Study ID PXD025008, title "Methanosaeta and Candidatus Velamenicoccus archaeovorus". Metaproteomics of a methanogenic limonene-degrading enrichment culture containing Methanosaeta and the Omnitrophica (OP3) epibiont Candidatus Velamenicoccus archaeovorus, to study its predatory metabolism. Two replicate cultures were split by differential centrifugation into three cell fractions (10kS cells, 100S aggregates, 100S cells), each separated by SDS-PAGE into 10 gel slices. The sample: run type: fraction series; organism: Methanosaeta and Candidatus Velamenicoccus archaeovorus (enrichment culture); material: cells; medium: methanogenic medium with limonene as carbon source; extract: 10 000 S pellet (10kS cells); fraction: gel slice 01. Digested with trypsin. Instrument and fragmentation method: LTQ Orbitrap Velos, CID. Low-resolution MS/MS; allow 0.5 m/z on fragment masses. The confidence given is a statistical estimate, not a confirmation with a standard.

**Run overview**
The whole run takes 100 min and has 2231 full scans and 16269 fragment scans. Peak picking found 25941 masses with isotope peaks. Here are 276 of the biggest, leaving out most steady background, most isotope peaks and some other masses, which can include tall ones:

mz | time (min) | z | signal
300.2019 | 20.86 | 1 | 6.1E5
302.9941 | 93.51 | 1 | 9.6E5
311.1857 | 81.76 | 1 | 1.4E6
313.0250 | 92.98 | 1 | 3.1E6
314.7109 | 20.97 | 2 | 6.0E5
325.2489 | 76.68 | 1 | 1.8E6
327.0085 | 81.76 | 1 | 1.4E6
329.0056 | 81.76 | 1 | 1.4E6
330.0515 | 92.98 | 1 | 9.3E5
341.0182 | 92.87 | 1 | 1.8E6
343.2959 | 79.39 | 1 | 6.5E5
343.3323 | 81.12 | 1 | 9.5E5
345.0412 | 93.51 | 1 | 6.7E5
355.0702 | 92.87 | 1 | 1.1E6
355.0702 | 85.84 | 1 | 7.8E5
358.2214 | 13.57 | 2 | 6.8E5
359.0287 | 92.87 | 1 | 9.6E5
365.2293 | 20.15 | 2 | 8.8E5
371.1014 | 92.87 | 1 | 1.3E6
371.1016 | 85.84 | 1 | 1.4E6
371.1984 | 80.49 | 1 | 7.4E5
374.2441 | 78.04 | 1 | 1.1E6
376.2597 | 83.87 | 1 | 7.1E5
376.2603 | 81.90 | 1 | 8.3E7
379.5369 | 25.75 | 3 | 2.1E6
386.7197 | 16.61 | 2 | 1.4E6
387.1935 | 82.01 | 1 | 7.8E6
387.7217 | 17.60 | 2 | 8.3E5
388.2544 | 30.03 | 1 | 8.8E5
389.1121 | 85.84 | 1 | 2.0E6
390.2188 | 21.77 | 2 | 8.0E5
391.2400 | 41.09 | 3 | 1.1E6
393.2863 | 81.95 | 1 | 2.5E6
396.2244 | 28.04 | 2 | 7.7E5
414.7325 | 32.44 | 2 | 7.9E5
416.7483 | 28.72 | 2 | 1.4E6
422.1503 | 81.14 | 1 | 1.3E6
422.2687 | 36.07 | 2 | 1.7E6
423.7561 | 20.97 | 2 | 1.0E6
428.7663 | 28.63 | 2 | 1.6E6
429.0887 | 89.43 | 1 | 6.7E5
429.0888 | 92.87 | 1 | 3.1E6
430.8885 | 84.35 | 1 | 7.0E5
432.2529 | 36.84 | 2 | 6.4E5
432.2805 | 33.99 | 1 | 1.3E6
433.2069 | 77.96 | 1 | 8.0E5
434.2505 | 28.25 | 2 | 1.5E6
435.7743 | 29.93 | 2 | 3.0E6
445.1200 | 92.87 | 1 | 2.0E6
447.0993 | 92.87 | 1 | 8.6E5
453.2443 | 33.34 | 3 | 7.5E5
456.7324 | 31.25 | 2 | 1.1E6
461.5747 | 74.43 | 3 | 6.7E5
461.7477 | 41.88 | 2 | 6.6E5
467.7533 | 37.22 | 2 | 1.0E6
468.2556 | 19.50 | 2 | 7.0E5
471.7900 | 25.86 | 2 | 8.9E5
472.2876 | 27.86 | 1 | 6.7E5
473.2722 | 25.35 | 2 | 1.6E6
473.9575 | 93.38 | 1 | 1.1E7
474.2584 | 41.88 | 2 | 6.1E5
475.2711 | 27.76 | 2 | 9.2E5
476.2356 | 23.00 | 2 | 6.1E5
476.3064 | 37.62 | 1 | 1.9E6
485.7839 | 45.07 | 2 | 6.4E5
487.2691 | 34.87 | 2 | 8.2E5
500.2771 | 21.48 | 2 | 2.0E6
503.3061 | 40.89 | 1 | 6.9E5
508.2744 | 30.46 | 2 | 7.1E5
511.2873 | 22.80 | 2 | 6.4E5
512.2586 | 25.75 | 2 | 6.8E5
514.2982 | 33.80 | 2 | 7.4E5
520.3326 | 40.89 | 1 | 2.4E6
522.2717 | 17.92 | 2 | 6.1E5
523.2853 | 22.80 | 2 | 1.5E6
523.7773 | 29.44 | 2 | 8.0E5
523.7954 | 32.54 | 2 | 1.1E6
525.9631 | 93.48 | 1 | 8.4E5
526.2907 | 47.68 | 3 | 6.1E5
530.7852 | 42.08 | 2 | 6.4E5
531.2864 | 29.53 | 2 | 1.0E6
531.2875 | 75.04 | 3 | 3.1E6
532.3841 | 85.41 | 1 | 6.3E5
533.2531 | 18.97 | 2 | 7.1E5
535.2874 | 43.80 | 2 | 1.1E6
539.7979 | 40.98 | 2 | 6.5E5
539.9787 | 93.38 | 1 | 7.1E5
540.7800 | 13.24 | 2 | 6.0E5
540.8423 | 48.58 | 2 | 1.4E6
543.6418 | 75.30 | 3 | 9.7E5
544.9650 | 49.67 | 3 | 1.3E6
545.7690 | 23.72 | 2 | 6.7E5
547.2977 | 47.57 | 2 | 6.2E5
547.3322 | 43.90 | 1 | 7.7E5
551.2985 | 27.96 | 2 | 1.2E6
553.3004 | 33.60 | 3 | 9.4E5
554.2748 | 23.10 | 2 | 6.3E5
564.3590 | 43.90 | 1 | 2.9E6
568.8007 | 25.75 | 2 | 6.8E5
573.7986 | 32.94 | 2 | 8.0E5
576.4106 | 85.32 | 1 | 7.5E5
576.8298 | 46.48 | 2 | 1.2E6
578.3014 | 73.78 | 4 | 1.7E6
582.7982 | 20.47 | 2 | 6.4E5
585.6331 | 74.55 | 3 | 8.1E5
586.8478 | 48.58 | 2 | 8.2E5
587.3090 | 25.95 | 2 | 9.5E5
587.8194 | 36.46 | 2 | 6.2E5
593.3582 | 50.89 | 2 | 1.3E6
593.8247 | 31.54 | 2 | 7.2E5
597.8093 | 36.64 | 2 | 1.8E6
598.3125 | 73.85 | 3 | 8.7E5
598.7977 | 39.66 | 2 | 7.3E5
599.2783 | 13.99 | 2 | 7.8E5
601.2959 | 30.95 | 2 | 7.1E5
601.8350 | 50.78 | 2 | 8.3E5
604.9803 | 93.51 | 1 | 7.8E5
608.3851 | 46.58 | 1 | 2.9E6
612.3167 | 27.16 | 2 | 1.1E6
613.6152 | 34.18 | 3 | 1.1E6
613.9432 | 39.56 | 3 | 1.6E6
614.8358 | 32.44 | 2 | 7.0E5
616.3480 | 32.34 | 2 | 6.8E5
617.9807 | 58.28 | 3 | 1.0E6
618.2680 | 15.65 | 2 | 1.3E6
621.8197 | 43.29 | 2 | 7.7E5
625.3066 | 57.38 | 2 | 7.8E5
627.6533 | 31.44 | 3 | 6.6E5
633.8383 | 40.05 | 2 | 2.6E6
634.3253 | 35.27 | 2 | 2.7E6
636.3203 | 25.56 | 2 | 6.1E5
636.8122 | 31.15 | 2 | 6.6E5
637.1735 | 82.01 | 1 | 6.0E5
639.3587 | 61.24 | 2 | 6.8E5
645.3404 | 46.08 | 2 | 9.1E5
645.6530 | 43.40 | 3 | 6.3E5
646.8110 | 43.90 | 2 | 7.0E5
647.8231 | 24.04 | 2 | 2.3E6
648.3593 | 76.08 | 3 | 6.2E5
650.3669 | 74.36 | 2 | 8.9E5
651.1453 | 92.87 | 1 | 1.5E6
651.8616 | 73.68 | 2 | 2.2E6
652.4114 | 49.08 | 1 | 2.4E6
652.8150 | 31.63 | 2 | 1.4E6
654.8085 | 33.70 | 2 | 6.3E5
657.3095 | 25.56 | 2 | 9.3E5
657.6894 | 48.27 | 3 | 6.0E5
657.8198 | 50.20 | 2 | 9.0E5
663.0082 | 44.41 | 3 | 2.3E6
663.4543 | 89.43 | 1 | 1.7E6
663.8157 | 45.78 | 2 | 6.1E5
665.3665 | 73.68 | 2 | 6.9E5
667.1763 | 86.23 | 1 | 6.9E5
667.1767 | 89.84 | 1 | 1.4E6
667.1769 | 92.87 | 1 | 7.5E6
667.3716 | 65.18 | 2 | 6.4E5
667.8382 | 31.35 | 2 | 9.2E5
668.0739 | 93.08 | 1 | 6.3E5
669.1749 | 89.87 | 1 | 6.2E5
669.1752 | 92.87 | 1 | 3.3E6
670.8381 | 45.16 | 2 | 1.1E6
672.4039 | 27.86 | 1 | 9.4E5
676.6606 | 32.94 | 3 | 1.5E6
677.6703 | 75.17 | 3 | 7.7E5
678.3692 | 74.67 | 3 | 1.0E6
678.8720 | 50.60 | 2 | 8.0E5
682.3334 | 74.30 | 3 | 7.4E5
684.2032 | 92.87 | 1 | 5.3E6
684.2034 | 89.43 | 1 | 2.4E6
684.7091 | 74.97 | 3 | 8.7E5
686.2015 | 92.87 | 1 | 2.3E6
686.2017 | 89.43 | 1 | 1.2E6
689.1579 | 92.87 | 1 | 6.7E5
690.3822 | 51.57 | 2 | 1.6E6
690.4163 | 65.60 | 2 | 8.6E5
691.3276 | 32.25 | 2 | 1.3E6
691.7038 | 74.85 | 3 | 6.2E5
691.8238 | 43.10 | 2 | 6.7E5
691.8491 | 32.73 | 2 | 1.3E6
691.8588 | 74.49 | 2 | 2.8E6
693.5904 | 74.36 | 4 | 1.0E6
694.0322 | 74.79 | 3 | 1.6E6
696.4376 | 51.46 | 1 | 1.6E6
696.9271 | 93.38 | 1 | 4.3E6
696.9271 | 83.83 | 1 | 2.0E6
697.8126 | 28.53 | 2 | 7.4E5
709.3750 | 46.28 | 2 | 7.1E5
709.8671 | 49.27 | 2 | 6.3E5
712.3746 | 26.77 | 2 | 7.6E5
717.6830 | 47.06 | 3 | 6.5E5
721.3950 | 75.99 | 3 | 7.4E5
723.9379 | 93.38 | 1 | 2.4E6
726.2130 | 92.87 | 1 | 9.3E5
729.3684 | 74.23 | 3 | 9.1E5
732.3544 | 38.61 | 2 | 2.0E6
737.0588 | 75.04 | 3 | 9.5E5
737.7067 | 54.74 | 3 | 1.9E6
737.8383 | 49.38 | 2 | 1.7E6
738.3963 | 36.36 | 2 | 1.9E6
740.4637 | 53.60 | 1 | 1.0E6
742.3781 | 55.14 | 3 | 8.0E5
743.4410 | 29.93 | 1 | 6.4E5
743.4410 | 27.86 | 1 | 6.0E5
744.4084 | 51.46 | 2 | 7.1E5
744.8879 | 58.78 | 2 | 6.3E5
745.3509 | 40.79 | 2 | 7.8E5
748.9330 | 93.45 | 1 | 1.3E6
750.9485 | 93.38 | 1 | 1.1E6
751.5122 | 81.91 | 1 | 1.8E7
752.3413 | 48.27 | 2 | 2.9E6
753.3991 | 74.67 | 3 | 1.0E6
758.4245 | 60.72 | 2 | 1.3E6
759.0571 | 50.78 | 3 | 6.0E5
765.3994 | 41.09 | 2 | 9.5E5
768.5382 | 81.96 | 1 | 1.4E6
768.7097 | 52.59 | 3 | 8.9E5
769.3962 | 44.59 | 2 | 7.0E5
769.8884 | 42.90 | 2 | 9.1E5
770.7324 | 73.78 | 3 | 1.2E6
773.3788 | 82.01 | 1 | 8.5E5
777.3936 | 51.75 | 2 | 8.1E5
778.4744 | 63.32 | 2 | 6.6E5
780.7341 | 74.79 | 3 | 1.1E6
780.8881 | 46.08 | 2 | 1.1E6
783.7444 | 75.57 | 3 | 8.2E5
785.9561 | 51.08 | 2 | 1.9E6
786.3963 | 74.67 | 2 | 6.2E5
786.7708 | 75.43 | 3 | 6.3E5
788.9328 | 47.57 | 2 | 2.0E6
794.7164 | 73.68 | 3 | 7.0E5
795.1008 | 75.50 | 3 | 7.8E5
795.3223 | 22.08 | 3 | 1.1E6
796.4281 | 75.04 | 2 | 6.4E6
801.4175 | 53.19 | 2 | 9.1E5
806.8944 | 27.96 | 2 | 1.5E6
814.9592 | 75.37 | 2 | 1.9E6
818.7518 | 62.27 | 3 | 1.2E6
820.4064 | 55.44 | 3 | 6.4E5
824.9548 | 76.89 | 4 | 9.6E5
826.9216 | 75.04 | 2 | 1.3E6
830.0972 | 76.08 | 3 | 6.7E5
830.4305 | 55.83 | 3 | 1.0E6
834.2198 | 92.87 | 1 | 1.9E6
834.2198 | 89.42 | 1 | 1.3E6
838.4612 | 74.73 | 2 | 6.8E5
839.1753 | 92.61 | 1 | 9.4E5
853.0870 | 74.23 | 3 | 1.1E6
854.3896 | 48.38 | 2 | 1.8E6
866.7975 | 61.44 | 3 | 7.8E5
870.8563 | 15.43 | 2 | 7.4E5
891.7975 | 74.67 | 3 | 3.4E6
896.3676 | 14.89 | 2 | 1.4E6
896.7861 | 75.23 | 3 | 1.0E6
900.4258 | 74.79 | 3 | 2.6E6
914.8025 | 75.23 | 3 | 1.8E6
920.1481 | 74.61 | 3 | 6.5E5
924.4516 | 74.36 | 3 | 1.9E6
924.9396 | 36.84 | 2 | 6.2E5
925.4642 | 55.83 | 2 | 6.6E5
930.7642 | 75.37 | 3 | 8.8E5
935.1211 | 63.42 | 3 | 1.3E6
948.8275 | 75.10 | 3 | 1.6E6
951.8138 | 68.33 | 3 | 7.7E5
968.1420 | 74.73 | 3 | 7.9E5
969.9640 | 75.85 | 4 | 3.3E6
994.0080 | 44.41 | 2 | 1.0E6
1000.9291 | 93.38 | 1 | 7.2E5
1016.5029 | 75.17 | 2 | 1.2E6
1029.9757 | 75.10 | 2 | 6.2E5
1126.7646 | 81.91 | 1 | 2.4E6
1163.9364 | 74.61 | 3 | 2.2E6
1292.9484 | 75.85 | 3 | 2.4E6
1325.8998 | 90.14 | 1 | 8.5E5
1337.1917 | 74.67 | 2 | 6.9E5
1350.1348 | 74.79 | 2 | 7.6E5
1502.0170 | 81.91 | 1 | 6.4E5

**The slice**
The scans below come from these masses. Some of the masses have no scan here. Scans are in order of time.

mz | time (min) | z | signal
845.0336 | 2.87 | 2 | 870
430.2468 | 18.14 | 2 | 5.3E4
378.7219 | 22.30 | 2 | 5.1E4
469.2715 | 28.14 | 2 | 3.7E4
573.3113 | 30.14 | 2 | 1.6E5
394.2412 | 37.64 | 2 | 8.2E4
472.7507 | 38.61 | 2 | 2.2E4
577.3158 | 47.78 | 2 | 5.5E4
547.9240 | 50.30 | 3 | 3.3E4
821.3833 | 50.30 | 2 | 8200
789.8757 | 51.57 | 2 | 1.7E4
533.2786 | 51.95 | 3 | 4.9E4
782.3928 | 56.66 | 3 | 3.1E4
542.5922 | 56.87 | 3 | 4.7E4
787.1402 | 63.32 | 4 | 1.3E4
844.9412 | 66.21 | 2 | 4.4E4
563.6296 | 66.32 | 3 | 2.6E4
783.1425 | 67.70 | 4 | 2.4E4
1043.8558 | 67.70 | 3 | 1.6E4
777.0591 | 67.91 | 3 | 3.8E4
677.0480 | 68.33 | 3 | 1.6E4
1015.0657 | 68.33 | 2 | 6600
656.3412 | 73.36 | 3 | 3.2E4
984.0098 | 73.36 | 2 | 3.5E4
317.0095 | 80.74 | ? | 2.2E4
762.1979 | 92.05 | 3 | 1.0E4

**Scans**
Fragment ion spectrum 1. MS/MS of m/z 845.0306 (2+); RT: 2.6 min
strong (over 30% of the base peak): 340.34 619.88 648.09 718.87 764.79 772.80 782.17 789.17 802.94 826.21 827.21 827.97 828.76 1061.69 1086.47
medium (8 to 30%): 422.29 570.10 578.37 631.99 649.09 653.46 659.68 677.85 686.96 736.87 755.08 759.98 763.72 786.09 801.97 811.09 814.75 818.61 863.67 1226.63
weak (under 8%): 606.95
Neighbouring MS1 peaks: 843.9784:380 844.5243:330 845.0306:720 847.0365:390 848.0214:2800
Peak identities: no ion series assigned
Putative peptide: unknown

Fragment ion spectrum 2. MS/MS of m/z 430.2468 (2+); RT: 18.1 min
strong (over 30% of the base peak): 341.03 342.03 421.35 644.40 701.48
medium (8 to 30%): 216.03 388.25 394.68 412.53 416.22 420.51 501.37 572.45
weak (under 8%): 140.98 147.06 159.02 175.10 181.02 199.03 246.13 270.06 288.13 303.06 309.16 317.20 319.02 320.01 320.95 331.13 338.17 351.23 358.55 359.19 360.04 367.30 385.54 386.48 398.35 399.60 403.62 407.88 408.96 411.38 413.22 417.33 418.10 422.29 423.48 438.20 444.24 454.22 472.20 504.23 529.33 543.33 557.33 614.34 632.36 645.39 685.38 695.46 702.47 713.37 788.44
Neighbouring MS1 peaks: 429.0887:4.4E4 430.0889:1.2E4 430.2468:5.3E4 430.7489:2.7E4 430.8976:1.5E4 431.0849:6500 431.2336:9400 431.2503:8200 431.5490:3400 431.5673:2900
Peak identities:
421.35,prec-H2O++
701.48,y7+
572.45,y6+
501.37,y5+
388.25,y4+
394.68,y8++
270.06,b3-H2O+
713.37,b8+
351.23,y7++
359.19,b4+
317.20,y3+
159.02,b2+
472.20,b5+
331.13,a4+
788.44,y8+
147.06,y1+
444.24,a5+
454.22,b5-H2O+
543.33,b6+
246.13,y2+
288.13,b3+
702.47,y7+ isotope
685.38,a8+
614.34,b7+
695.46,b8-H2O+
Putative peptide: ASEALAAVK, 99%

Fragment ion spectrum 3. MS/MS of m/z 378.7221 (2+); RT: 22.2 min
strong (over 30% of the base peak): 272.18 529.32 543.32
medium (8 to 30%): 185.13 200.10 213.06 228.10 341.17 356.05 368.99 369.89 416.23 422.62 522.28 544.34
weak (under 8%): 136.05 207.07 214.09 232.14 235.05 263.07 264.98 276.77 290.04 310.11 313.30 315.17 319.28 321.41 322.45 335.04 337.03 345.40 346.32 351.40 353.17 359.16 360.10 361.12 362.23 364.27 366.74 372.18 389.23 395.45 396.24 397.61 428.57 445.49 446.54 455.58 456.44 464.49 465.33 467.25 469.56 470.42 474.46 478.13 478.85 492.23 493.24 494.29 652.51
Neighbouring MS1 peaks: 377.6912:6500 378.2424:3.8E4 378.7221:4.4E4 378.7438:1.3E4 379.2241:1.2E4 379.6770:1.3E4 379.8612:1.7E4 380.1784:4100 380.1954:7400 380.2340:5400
Peak identities:
529.32,y5+
272.18,y2+
416.23,y4+
200.10,a2+
228.10,b2+
341.17,b3+ or y3-H2O+
369.89,prec-H2O++
Putative peptide: NILGSPR, 65%

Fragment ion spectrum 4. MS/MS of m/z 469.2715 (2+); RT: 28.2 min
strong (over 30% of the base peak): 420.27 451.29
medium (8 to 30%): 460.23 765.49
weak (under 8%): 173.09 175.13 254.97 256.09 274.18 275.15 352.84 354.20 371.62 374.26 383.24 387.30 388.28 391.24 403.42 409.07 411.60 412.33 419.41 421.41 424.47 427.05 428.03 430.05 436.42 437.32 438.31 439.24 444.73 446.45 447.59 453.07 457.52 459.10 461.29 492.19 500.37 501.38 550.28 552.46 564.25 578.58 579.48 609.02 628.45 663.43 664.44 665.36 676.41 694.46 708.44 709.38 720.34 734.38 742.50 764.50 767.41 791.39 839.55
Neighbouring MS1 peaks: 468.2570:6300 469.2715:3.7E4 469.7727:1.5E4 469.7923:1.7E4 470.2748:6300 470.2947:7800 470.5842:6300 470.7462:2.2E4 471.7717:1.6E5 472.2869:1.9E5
Peak identities:
460.23,prec-H2O++
765.49,y7+
374.26,y7-H2O++
664.44,y6+
383.24,y7++
550.28,b5+
665.36,y6+ isotope
Putative peptide: ATTYLIAGK, 99%

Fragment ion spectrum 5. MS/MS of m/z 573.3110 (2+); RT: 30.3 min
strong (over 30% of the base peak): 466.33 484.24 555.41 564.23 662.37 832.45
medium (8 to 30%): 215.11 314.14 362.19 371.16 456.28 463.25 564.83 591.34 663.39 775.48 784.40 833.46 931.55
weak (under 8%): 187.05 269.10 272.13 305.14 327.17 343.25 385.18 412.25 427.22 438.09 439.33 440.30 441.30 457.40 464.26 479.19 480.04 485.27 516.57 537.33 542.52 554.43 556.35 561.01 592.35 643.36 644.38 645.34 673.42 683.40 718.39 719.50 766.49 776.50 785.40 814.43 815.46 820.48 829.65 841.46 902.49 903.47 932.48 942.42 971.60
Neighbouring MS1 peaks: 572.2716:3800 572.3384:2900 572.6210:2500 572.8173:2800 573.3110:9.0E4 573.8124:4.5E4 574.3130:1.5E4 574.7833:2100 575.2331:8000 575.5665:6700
Peak identities:
662.37,y7+
466.33,y10++ or b5-H2O+
832.45,y9+
564.23,prec-H2O++
484.24,b5+
555.41,b6+
591.34,y6+
371.16,b4+
931.55,y10+
663.39,y7+ isotope
314.14,b3+
456.28,a5+
775.48,y8+
215.11,b2+
833.46,y9+ isotope
463.25,y5+
784.40,b8+
362.19,y4+
683.40,b7+
942.42,b10+
556.35,b6+ isotope
841.46,b9+
305.14,y3+
485.27,b5+ isotope
644.38,y7-H2O+
814.43,y9-H2O+
537.33,b6-H2O+
932.48,y10+ isotope
776.50,y8+ isotope
343.25,a4+
592.35,y6+ isotope
766.49,b8-H2O+
785.40,b8+ isotope
464.26,y5+ isotope
Putative peptide: DVVGIAQTGTGK, 99%

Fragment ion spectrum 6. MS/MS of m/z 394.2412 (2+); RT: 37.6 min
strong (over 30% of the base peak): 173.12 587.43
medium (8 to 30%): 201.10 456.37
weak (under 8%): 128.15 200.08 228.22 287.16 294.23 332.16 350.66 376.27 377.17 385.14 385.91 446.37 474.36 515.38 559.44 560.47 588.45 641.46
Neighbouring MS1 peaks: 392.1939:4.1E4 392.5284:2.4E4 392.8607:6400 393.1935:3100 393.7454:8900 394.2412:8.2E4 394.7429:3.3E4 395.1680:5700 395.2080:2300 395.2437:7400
Peak identities:
587.43,y5+
173.12,a2+
201.10,b2+
456.37,y4+
385.14,prec-H2O++
332.16,b3+
588.45,y5+ isotope
294.23,y5++
228.22,y2-H2O+
Putative peptide: SIMPLVK, 98%

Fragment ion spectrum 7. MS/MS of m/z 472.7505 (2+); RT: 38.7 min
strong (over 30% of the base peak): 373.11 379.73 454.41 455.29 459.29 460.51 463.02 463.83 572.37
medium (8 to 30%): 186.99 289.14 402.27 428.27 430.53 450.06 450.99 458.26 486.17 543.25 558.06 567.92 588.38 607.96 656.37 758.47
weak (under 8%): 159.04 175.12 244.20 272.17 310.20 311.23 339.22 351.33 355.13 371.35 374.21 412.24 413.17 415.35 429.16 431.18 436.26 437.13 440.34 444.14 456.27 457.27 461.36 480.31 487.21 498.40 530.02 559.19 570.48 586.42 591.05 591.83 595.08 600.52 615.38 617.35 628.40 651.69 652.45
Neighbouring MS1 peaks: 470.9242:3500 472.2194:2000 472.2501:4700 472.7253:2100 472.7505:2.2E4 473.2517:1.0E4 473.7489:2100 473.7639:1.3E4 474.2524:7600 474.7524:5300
Peak identities:
459.29,y4+
379.73,y6++
463.83,prec-H2O++
373.11,b3+
572.37,y5+
486.17,b4+
758.47,y6+
458.26,a4+
656.37,b6+
402.27,y3+
289.14,y2+
543.25,b5+
186.99,b2+
374.21,b3+ isotope
487.21,b4+ isotope
355.13,b3-H2O+
175.12,y1+
272.17,y2-NH3+
628.40,a6+
Putative peptide: GEWIGINR, 99%

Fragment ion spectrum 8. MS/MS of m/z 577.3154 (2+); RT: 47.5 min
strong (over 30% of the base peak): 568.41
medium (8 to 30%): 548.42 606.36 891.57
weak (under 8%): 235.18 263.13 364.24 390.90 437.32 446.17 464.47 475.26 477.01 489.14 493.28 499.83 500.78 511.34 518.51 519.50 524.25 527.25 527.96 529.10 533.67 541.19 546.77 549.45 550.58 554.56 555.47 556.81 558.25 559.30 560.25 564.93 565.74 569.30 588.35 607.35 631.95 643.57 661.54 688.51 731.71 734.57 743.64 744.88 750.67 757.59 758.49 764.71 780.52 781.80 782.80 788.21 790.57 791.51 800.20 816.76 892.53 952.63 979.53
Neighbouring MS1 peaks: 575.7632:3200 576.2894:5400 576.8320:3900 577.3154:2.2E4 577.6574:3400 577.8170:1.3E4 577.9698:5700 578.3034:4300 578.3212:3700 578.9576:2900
Peak identities:
568.41,prec-H2O++
548.42,y4+
891.57,y7+
606.36,b5+
437.32,y7-H2O++
661.54,y5+
892.53,y7+ isotope
790.57,y6+
588.35,b5-H2O+
263.13,b2+
235.18,a2+
549.45,y4+ isotope
493.28,b4+
475.26,b4-H2O+
607.35,b5+ isotope
791.51,y6+ isotope
Putative peptide: VYTEIPYIR, 99%

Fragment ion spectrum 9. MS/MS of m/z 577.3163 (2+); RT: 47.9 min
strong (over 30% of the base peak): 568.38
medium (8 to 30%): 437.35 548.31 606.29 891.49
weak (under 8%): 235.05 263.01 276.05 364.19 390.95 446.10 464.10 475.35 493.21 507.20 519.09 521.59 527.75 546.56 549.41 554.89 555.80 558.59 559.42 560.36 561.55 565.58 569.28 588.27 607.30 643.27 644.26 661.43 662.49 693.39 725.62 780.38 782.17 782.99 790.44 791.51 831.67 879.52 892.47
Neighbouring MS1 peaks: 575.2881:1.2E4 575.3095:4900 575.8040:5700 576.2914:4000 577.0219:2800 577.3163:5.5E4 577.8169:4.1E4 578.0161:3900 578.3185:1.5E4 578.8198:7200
The same precursor as scan 8 and at about the same time. The peaks in common include that scan's b2+, b4+, b5+, y4+, y5+, y6+ and y7+.
Peak identities:
568.38,prec-H2O++
548.31,y4+
891.49,y7+
437.35,y7-H2O++
606.29,b5+
661.43,y5+
892.47,y7+ isotope
588.27,b5-H2O+
790.44,y6+
549.41,y4+ isotope
263.01,b2+
235.05,a2+
475.35,b4-H2O+
493.21,b4+
607.30,b5+ isotope
662.49,y5+ isotope
791.51,y6+ isotope
Putative peptide: VYTEIPYIR, 99%

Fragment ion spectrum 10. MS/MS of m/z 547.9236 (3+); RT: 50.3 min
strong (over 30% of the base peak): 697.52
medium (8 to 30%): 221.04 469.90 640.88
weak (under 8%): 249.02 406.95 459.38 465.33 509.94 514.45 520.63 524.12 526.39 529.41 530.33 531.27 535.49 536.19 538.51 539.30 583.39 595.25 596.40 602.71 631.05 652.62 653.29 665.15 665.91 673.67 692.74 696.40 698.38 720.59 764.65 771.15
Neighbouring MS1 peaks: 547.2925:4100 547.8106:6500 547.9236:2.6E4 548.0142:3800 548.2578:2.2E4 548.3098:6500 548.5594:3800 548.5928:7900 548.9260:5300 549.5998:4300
Peak identities:
697.52,y11++
640.88,y10++
221.04,a2+
249.02,b2+
771.15,y12++
583.39,y9++
465.33,y11+++
Putative peptide: TFLDM(+15.99)TLAHEREY, 99%

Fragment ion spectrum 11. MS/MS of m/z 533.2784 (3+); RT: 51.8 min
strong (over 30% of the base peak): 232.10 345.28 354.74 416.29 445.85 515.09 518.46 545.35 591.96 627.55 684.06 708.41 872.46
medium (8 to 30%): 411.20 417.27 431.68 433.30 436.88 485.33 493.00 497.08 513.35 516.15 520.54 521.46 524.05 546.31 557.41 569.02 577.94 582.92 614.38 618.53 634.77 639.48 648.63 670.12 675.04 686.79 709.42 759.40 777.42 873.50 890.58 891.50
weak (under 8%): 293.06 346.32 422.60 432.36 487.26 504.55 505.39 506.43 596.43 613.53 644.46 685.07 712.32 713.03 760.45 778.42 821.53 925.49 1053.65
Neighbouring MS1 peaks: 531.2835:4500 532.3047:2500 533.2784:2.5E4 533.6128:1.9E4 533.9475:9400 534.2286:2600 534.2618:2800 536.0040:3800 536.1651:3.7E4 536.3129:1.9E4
Peak identities:
708.41,y6+
545.35,y5+
684.06,b11++
416.29,y4+
591.96,b9++
627.55,b10++
445.85,b7++
354.74,y6++
518.46,b8-H2O++
345.28,y3+
232.10,y2+
872.46,b7-H2O+
759.40,b6-H2O+
582.92,b9-H2O++
436.88,b7-H2O++
890.58,b7+
709.42,y6+ isotope
618.53,b10-H2O++
493.00,y8++
675.04,b11-H2O++
777.42,b6+
546.31,y5+ isotope
411.20,y7++
891.50,b7+ isotope
614.38,b5+
417.27,y4+ isotope
873.50,b7-H2O+ isotope
557.41,y9++
485.33,b4+
596.43,b5-H2O+
821.53,y7+
760.45,b6-H2O+ isotope
778.42,b6+ isotope
1053.65,b8+
712.32,b12++
Putative peptide: EKQVEYLYEALGR, 99%

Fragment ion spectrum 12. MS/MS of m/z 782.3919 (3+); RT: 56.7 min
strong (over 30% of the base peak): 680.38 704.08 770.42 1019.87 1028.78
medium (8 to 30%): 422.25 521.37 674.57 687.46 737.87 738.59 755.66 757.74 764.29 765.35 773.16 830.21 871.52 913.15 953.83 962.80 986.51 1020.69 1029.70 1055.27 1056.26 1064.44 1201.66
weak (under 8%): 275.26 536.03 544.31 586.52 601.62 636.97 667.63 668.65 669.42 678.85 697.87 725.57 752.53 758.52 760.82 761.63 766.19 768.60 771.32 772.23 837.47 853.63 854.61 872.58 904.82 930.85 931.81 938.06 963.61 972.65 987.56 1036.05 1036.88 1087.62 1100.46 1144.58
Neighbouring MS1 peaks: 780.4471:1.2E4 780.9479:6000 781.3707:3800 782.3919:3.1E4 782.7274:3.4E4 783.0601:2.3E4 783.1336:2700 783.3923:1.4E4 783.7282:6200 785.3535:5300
Peak identities:
680.38,b14++
1028.78,y19++
913.15,b18++
830.21,y15++
1055.27,y20-H2O++
871.52,b9+
962.80,b19++
986.51,y8+
422.25,y3+
687.46,b7+ or y12++
765.35,y6-NH3+
737.87,y13++
1064.44,y20++
1201.66,y10+
521.37,y4+
872.58,b9+ isotope
987.56,y8+ isotope
1144.58,b12+
1087.62,y9+
766.19,y6-NH3+ isotope
636.97,y11++
1036.05,b20++
972.65,b10+
544.31,y9++
275.26,y2+
Putative peptide: AFAPQATAITTANTGM(+15.99)NFVFQK, 99%

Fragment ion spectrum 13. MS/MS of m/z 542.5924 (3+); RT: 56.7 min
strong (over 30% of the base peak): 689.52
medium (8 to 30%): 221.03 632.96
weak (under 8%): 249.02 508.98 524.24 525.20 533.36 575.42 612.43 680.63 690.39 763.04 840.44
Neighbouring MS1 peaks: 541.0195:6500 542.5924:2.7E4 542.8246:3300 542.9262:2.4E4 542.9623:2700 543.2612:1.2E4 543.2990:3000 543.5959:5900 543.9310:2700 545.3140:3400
Compared with scan 10, the neutral mass is about 15.99 Da lighter. Shared peaks include scan 10's b2+. Moved by the same mass, divided by the ion's charge: scan 10's y9++ to 575.42, y10++ to 632.96, y11++ to 689.52, y12++ to 763.04.
Peak identities:
689.52,y11++
632.96,y10++
221.03,a2+
249.02,b2+
763.04,y12++
575.42,y9++
Putative peptide: TFLDMTLAHEREY, 90%

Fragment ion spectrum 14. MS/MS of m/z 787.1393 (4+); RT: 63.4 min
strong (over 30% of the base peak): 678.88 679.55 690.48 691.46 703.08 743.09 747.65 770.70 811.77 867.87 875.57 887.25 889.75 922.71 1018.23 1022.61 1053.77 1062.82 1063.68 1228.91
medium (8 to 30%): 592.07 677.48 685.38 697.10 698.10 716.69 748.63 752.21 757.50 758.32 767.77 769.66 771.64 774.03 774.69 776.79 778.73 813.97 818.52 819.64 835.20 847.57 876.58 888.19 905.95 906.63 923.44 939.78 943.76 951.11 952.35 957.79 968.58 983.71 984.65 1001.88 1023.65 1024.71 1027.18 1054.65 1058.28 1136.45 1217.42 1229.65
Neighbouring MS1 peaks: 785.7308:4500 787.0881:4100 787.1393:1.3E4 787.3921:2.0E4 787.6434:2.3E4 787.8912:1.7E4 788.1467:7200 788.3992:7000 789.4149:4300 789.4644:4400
Peak identities:
690.48,y6+
1062.82,b20++
1228.91,b23++
691.46,y6+ isotope
875.57,y8+
1022.61,y9+
983.71,b18++ or y18-H2O++
876.58,y8+ isotope
818.52,y7+
1136.45,b21++
1027.18,b19++
1023.65,y9+ isotope
Putative peptide: TPAVTGEYLETADVKFDQSAFGQPIVSM(+15.99)K, 90%

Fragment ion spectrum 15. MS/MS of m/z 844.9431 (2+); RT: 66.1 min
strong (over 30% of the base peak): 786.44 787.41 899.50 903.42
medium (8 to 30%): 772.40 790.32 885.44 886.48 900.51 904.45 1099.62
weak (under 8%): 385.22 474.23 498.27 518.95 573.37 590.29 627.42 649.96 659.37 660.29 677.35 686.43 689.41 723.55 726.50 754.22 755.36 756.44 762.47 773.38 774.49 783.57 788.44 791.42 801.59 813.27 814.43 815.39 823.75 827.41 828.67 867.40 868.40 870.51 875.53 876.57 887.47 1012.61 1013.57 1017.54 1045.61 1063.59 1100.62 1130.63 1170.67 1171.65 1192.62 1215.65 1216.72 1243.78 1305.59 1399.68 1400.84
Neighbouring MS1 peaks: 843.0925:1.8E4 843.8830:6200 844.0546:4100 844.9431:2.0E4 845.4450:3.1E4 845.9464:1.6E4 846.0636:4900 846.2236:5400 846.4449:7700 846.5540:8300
Peak identities:
786.44,y7+
903.42,b8+
899.50,y8+
787.41,y7+ isotope
885.44,b8-H2O+
904.45,b8+ isotope
790.32,b7+
1099.62,y10+
772.40,b7-H2O+
900.51,y8+ isotope
1012.61,y9+
1100.62,y10+ isotope
590.29,b5+
791.42,b7+ isotope
1170.67,y11+
1171.65,y11+ isotope
875.53,a8+
385.22,y3-H2O+
677.35,b6+
1013.57,y9+ isotope
689.41,y6+
1215.65,b11+
Putative peptide: GWFQASLIPSQAIDR, 99%

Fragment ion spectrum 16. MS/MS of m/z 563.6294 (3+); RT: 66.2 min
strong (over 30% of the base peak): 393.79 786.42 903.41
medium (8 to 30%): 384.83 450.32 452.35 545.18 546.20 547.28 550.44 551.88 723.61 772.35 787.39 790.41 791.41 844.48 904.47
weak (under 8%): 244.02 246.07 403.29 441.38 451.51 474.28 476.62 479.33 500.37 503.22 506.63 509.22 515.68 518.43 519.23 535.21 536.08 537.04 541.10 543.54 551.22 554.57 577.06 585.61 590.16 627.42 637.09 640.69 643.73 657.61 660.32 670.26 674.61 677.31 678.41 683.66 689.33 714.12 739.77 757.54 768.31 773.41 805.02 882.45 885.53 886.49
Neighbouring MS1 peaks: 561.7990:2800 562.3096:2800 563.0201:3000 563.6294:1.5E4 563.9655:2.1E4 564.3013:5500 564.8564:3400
Same neutral mass as scan 15, at another charge and at about the same time. The peaks in common include that scan's b5+, b6+, b7+, b8+, y6+ and y7+.
Peak identities:
393.79,y7++
786.42,y7+
903.41,b8+
450.32,y8++
790.41,b7+
452.35,b8++
384.83,y7-H2O++
723.61,y13++
787.39,y7+ isotope
904.47,b8+ isotope
550.44,y10++
791.41,b7+ isotope
772.35,b7-H2O+
590.16,b5+
519.23,b4+
403.29,y3+
677.31,b6+
474.28,y4+
689.33,y6+
244.02,b2+
773.41,b7-H2O+ isotope
Putative peptide: GWFQASLIPSQAIDR, 99%

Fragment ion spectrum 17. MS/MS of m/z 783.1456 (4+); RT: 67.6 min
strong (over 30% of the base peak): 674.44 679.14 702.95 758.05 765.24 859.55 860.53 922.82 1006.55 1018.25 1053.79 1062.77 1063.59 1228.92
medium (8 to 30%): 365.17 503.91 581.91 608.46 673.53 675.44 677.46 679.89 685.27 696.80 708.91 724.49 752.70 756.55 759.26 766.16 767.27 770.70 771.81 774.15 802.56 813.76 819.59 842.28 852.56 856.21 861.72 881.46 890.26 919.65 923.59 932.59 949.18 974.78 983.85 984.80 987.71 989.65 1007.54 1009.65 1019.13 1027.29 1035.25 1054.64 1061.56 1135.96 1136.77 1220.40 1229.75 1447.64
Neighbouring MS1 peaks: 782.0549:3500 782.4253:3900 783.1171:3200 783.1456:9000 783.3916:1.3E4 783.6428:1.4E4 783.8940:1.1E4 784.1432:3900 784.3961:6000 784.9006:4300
Against scan 14, this peptide measures about 15.97 Da lighter. The peaks in common include scan 14's b19++, b20++ and b23++. Shifted by that mass: that scan's y6+ to 674.44, y7+ to 802.56, y8+ to 859.55, y9+ to 1006.55.
Peak identities:
1062.77,b20++
674.44,y6+
859.55,y8+
1053.79,b20-H2O++
1006.55,y9+
1018.25,b19-H2O++
860.53,y8+ isotope
1228.92,b23++
819.59,b8+
1007.54,y9+ isotope
675.44,y6+ isotope
983.85,b18++
802.56,y7+
919.65,b17++
503.91,y9++
1027.29,b19++
365.17,y3+
949.18,y17++
1447.64,b14+
842.28,y15++
1061.56,b10+
989.65,y9-NH3+
724.49,b14++
932.59,b9+
1035.25,y19++
Putative peptide: TPAVTGEYLETADVKFDQSAFGQPIVSMK, 90%

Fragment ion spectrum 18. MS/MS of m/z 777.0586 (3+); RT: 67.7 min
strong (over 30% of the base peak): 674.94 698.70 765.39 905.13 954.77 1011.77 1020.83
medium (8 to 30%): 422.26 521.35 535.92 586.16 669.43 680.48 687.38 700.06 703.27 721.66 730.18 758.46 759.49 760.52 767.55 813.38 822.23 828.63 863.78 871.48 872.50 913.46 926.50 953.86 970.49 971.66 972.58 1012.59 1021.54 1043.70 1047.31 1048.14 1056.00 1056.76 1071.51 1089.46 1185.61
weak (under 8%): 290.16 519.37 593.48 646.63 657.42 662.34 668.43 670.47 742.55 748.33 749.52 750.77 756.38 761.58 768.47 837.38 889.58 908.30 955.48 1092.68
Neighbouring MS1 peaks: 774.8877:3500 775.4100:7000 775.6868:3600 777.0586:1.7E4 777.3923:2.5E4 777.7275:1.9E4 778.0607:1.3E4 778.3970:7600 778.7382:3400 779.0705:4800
Compared with scan 12, this peptide measures about 16.00 Da lighter. The peaks in common include that scan's b9+, b14++, y3+ and y4+. Shifted by that mass, divided by the ion's charge: that scan's b18++ to 905.13, b19++ to 954.77, y8+ to 970.49, y9+ to 1071.51, y10+ to 1185.61.
Peak identities:
1011.77,y19-H2O++
1020.83,y19++
765.39,b16-H2O++ or y6-NH3+
905.13,b18++
954.77,b19++
822.23,y15++
970.49,y8+
680.48,b14++
422.26,y3+
871.48,b9+
730.18,y13++
971.66,y8+ isotope
687.38,b7+
758.46,b8+
913.46,y7+
669.43,b7-H2O+
1185.61,y10+
700.06,b15-H2O++
521.35,y4+
1056.00,y20++
1071.51,y9+
955.48,b10-NH3+
668.43,y5+
670.47,b7-H2O+ isotope
290.16,b3+
593.48,y10++
Putative peptide: AFAPQATAITTANTGMNFVFQK, 99%

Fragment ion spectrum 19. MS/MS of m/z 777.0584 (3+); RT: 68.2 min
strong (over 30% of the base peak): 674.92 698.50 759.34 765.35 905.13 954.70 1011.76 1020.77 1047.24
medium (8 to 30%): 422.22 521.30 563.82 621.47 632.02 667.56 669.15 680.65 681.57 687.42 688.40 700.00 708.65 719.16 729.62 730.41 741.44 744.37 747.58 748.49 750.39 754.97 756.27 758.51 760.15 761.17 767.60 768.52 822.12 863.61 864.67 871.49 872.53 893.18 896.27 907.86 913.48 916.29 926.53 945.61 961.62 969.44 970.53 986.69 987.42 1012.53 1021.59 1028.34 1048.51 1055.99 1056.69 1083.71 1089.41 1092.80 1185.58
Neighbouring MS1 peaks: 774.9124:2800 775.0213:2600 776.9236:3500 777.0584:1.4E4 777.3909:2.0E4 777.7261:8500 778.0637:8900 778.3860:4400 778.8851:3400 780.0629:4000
The same precursor as scan 18 and at about the same time. Shared peaks include scan 18's y3+, y4+, y7+, y8+, y10+, y15++, y19++ and y20++.
Peak identities:
1020.77,y19++
954.70,b19++
765.35,b16-H2O++
905.13,b18++
1047.24,y20-H2O++
970.53,y8+
422.22,y3+
822.12,y15++
871.49,b9+
521.30,y4+
680.65,b14++
700.00,b15-H2O++
945.61,b19-H2O++
913.48,y7+
1185.58,y10+
687.42,b7+
1055.99,y20++
Putative peptide: AFAPQATAITTANTGMNFVFQK, 99%

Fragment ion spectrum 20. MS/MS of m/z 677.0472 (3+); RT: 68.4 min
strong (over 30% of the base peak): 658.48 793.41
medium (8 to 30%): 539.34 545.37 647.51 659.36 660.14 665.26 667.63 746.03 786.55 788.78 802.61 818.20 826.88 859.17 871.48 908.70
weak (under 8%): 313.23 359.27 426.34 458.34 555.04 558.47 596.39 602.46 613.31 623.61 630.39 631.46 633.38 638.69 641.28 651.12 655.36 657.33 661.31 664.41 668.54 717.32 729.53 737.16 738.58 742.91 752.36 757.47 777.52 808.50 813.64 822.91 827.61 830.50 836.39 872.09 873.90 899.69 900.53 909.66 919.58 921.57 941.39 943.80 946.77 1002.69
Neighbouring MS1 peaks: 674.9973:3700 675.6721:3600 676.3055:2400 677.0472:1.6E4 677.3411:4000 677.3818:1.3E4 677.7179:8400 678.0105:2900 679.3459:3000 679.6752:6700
Peak identities:
793.41,y17-H2O++
658.48,y6+
908.70,y19++
859.17,y18++
746.03,y16++
545.37,y5+
871.48,b19++
802.61,y17++
539.34,b5+
786.55,b17++
458.34,y4+
729.53,y7+
426.34,b4+
742.91,b16++
596.39,b6+
558.47,y11++
630.39,y13++
313.23,b3+
359.27,y3+
1002.69,y10+
Putative peptide: NVVILGSSGSIGESALSVALR, 99%

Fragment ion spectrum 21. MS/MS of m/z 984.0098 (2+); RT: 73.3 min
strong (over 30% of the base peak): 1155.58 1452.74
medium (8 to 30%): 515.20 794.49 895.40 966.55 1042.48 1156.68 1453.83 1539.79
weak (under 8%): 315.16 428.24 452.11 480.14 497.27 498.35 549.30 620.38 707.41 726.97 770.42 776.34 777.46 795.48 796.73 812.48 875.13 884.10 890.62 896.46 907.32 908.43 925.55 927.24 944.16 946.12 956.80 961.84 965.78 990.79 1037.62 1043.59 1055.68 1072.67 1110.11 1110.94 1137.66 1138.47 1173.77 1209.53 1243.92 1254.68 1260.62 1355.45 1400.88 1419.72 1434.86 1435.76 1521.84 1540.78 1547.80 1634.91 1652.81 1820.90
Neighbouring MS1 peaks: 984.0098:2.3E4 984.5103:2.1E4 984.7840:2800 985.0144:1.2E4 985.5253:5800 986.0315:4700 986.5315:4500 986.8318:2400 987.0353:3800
Peak identities:
1452.74,y13+
1155.58,y10+
1042.48,y9+
1539.79,y14+
1453.83,y13+ isotope
895.40,y8+
794.49,b8-H2O+ or y7+
515.20,b5+
812.48,b8+
497.27,b5-H2O+
1434.86,y13-H2O+
1043.59,y9+ isotope
1254.68,y11+
884.10,y16++
1072.67,b10+
707.41,y6+
925.55,b9+
726.97,y13++
908.43,b9-NH3+
1540.78,y14+ isotope
1173.77,b11+
1137.66,y10-H2O+
1820.90,b17+
770.42,y14++
620.38,y5+
549.30,y4+
1547.80,b15+
1652.81,y15+
1521.84,y14-H2O+
776.34,y7-H2O+
428.24,b4+
1260.62,b12+
896.46,y8+ isotope
1055.68,b10-NH3+
1400.88,b14-H2O+
Putative peptide: SLNLSPTVLFTSSAESWK, 99%

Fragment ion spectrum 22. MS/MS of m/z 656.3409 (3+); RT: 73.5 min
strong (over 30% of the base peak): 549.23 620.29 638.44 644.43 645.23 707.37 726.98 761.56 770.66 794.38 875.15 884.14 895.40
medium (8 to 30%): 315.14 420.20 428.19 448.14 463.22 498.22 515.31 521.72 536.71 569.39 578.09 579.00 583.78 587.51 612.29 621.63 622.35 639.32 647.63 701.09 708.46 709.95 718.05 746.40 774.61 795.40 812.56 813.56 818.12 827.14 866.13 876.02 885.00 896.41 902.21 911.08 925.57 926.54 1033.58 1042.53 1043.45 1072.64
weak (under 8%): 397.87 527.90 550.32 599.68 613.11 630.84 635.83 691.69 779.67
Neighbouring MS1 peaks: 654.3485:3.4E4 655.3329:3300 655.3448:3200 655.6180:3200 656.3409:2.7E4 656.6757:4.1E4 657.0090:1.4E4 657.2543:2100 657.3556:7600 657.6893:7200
Same neutral mass as scan 21, at another charge and at about the same time. Shared peaks include that scan's y4+, y5+, y6+, y8+, y9+, y13++, y14++ and y16++.
Peak identities:
884.14,y16++
770.66,y14++
794.38,y7+
620.29,y5+
707.37,y6+
549.23,y4+
895.40,y8+
726.98,y13++
812.56,b8+
818.12,b16++ or y15-H2O++
701.09,b14-H2O++
420.20,y3+
925.57,b9+
1042.53,y9+
428.19,b4+
587.51,b11++
827.14,y15++
521.72,y9++
515.31,b5+
708.46,y6+ isotope
896.41,y8+ isotope
463.22,b9++
774.61,b15++
536.71,b10++
709.95,b14++
315.14,b3+
1043.45,y9+ isotope
911.08,b17++
926.54,b9+ isotope
1072.64,b10+
612.29,b6+
498.22,b5-NH3+
813.56,b8+ isotope
527.90,b10-H2O++
550.32,y4+ isotope
397.87,y7++
630.84,b12++
Putative peptide: SLNLSPTVLFTSSAESWK, 99%

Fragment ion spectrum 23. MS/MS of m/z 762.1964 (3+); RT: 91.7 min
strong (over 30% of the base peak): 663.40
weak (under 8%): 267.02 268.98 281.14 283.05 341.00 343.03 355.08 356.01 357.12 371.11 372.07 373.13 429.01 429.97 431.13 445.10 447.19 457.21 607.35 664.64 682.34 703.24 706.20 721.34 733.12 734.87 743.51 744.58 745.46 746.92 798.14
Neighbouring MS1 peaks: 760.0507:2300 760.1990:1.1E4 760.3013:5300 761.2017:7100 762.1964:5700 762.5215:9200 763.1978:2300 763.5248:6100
Peak identities: no ion series assigned
Putative peptide: no peptide assigned

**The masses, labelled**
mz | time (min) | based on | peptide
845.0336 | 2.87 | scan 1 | unlabelled
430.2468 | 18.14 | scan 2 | ASEALAAVK
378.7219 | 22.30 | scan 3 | NILGSPR (uncertain)
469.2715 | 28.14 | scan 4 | ATTYLIAGK
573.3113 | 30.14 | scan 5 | DVVGIAQTGTGK
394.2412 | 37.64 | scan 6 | SIMPLVK
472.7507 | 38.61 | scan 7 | GEWIGINR
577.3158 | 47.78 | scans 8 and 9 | VYTEIPYIR
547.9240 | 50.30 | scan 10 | TFLDM(+15.99)TLAHEREY
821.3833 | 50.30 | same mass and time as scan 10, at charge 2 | TFLDM(+15.99)TLAHEREY
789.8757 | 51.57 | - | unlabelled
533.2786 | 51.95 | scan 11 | EKQVEYLYEALGR
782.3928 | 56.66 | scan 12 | AFAPQATAITTANTGM(+15.99)NFVFQK
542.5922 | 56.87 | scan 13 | TFLDMTLAHEREY
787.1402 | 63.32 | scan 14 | TPAVTGEYLETADVKFDQSAFGQPIVSM(+15.99)K
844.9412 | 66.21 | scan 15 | GWFQASLIPSQAIDR
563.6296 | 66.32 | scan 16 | GWFQASLIPSQAIDR
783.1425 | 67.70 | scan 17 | TPAVTGEYLETADVKFDQSAFGQPIVSMK
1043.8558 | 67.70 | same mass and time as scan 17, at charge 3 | TPAVTGEYLETADVKFDQSAFGQPIVSMK
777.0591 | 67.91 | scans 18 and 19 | AFAPQATAITTANTGMNFVFQK
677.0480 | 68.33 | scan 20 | NVVILGSSGSIGESALSVALR
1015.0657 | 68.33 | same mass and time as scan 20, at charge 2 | NVVILGSSGSIGESALSVALR
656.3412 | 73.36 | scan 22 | SLNLSPTVLFTSSAESWK
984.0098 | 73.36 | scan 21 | SLNLSPTVLFTSSAESWK
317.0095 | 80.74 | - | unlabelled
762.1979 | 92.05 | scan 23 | unlabelled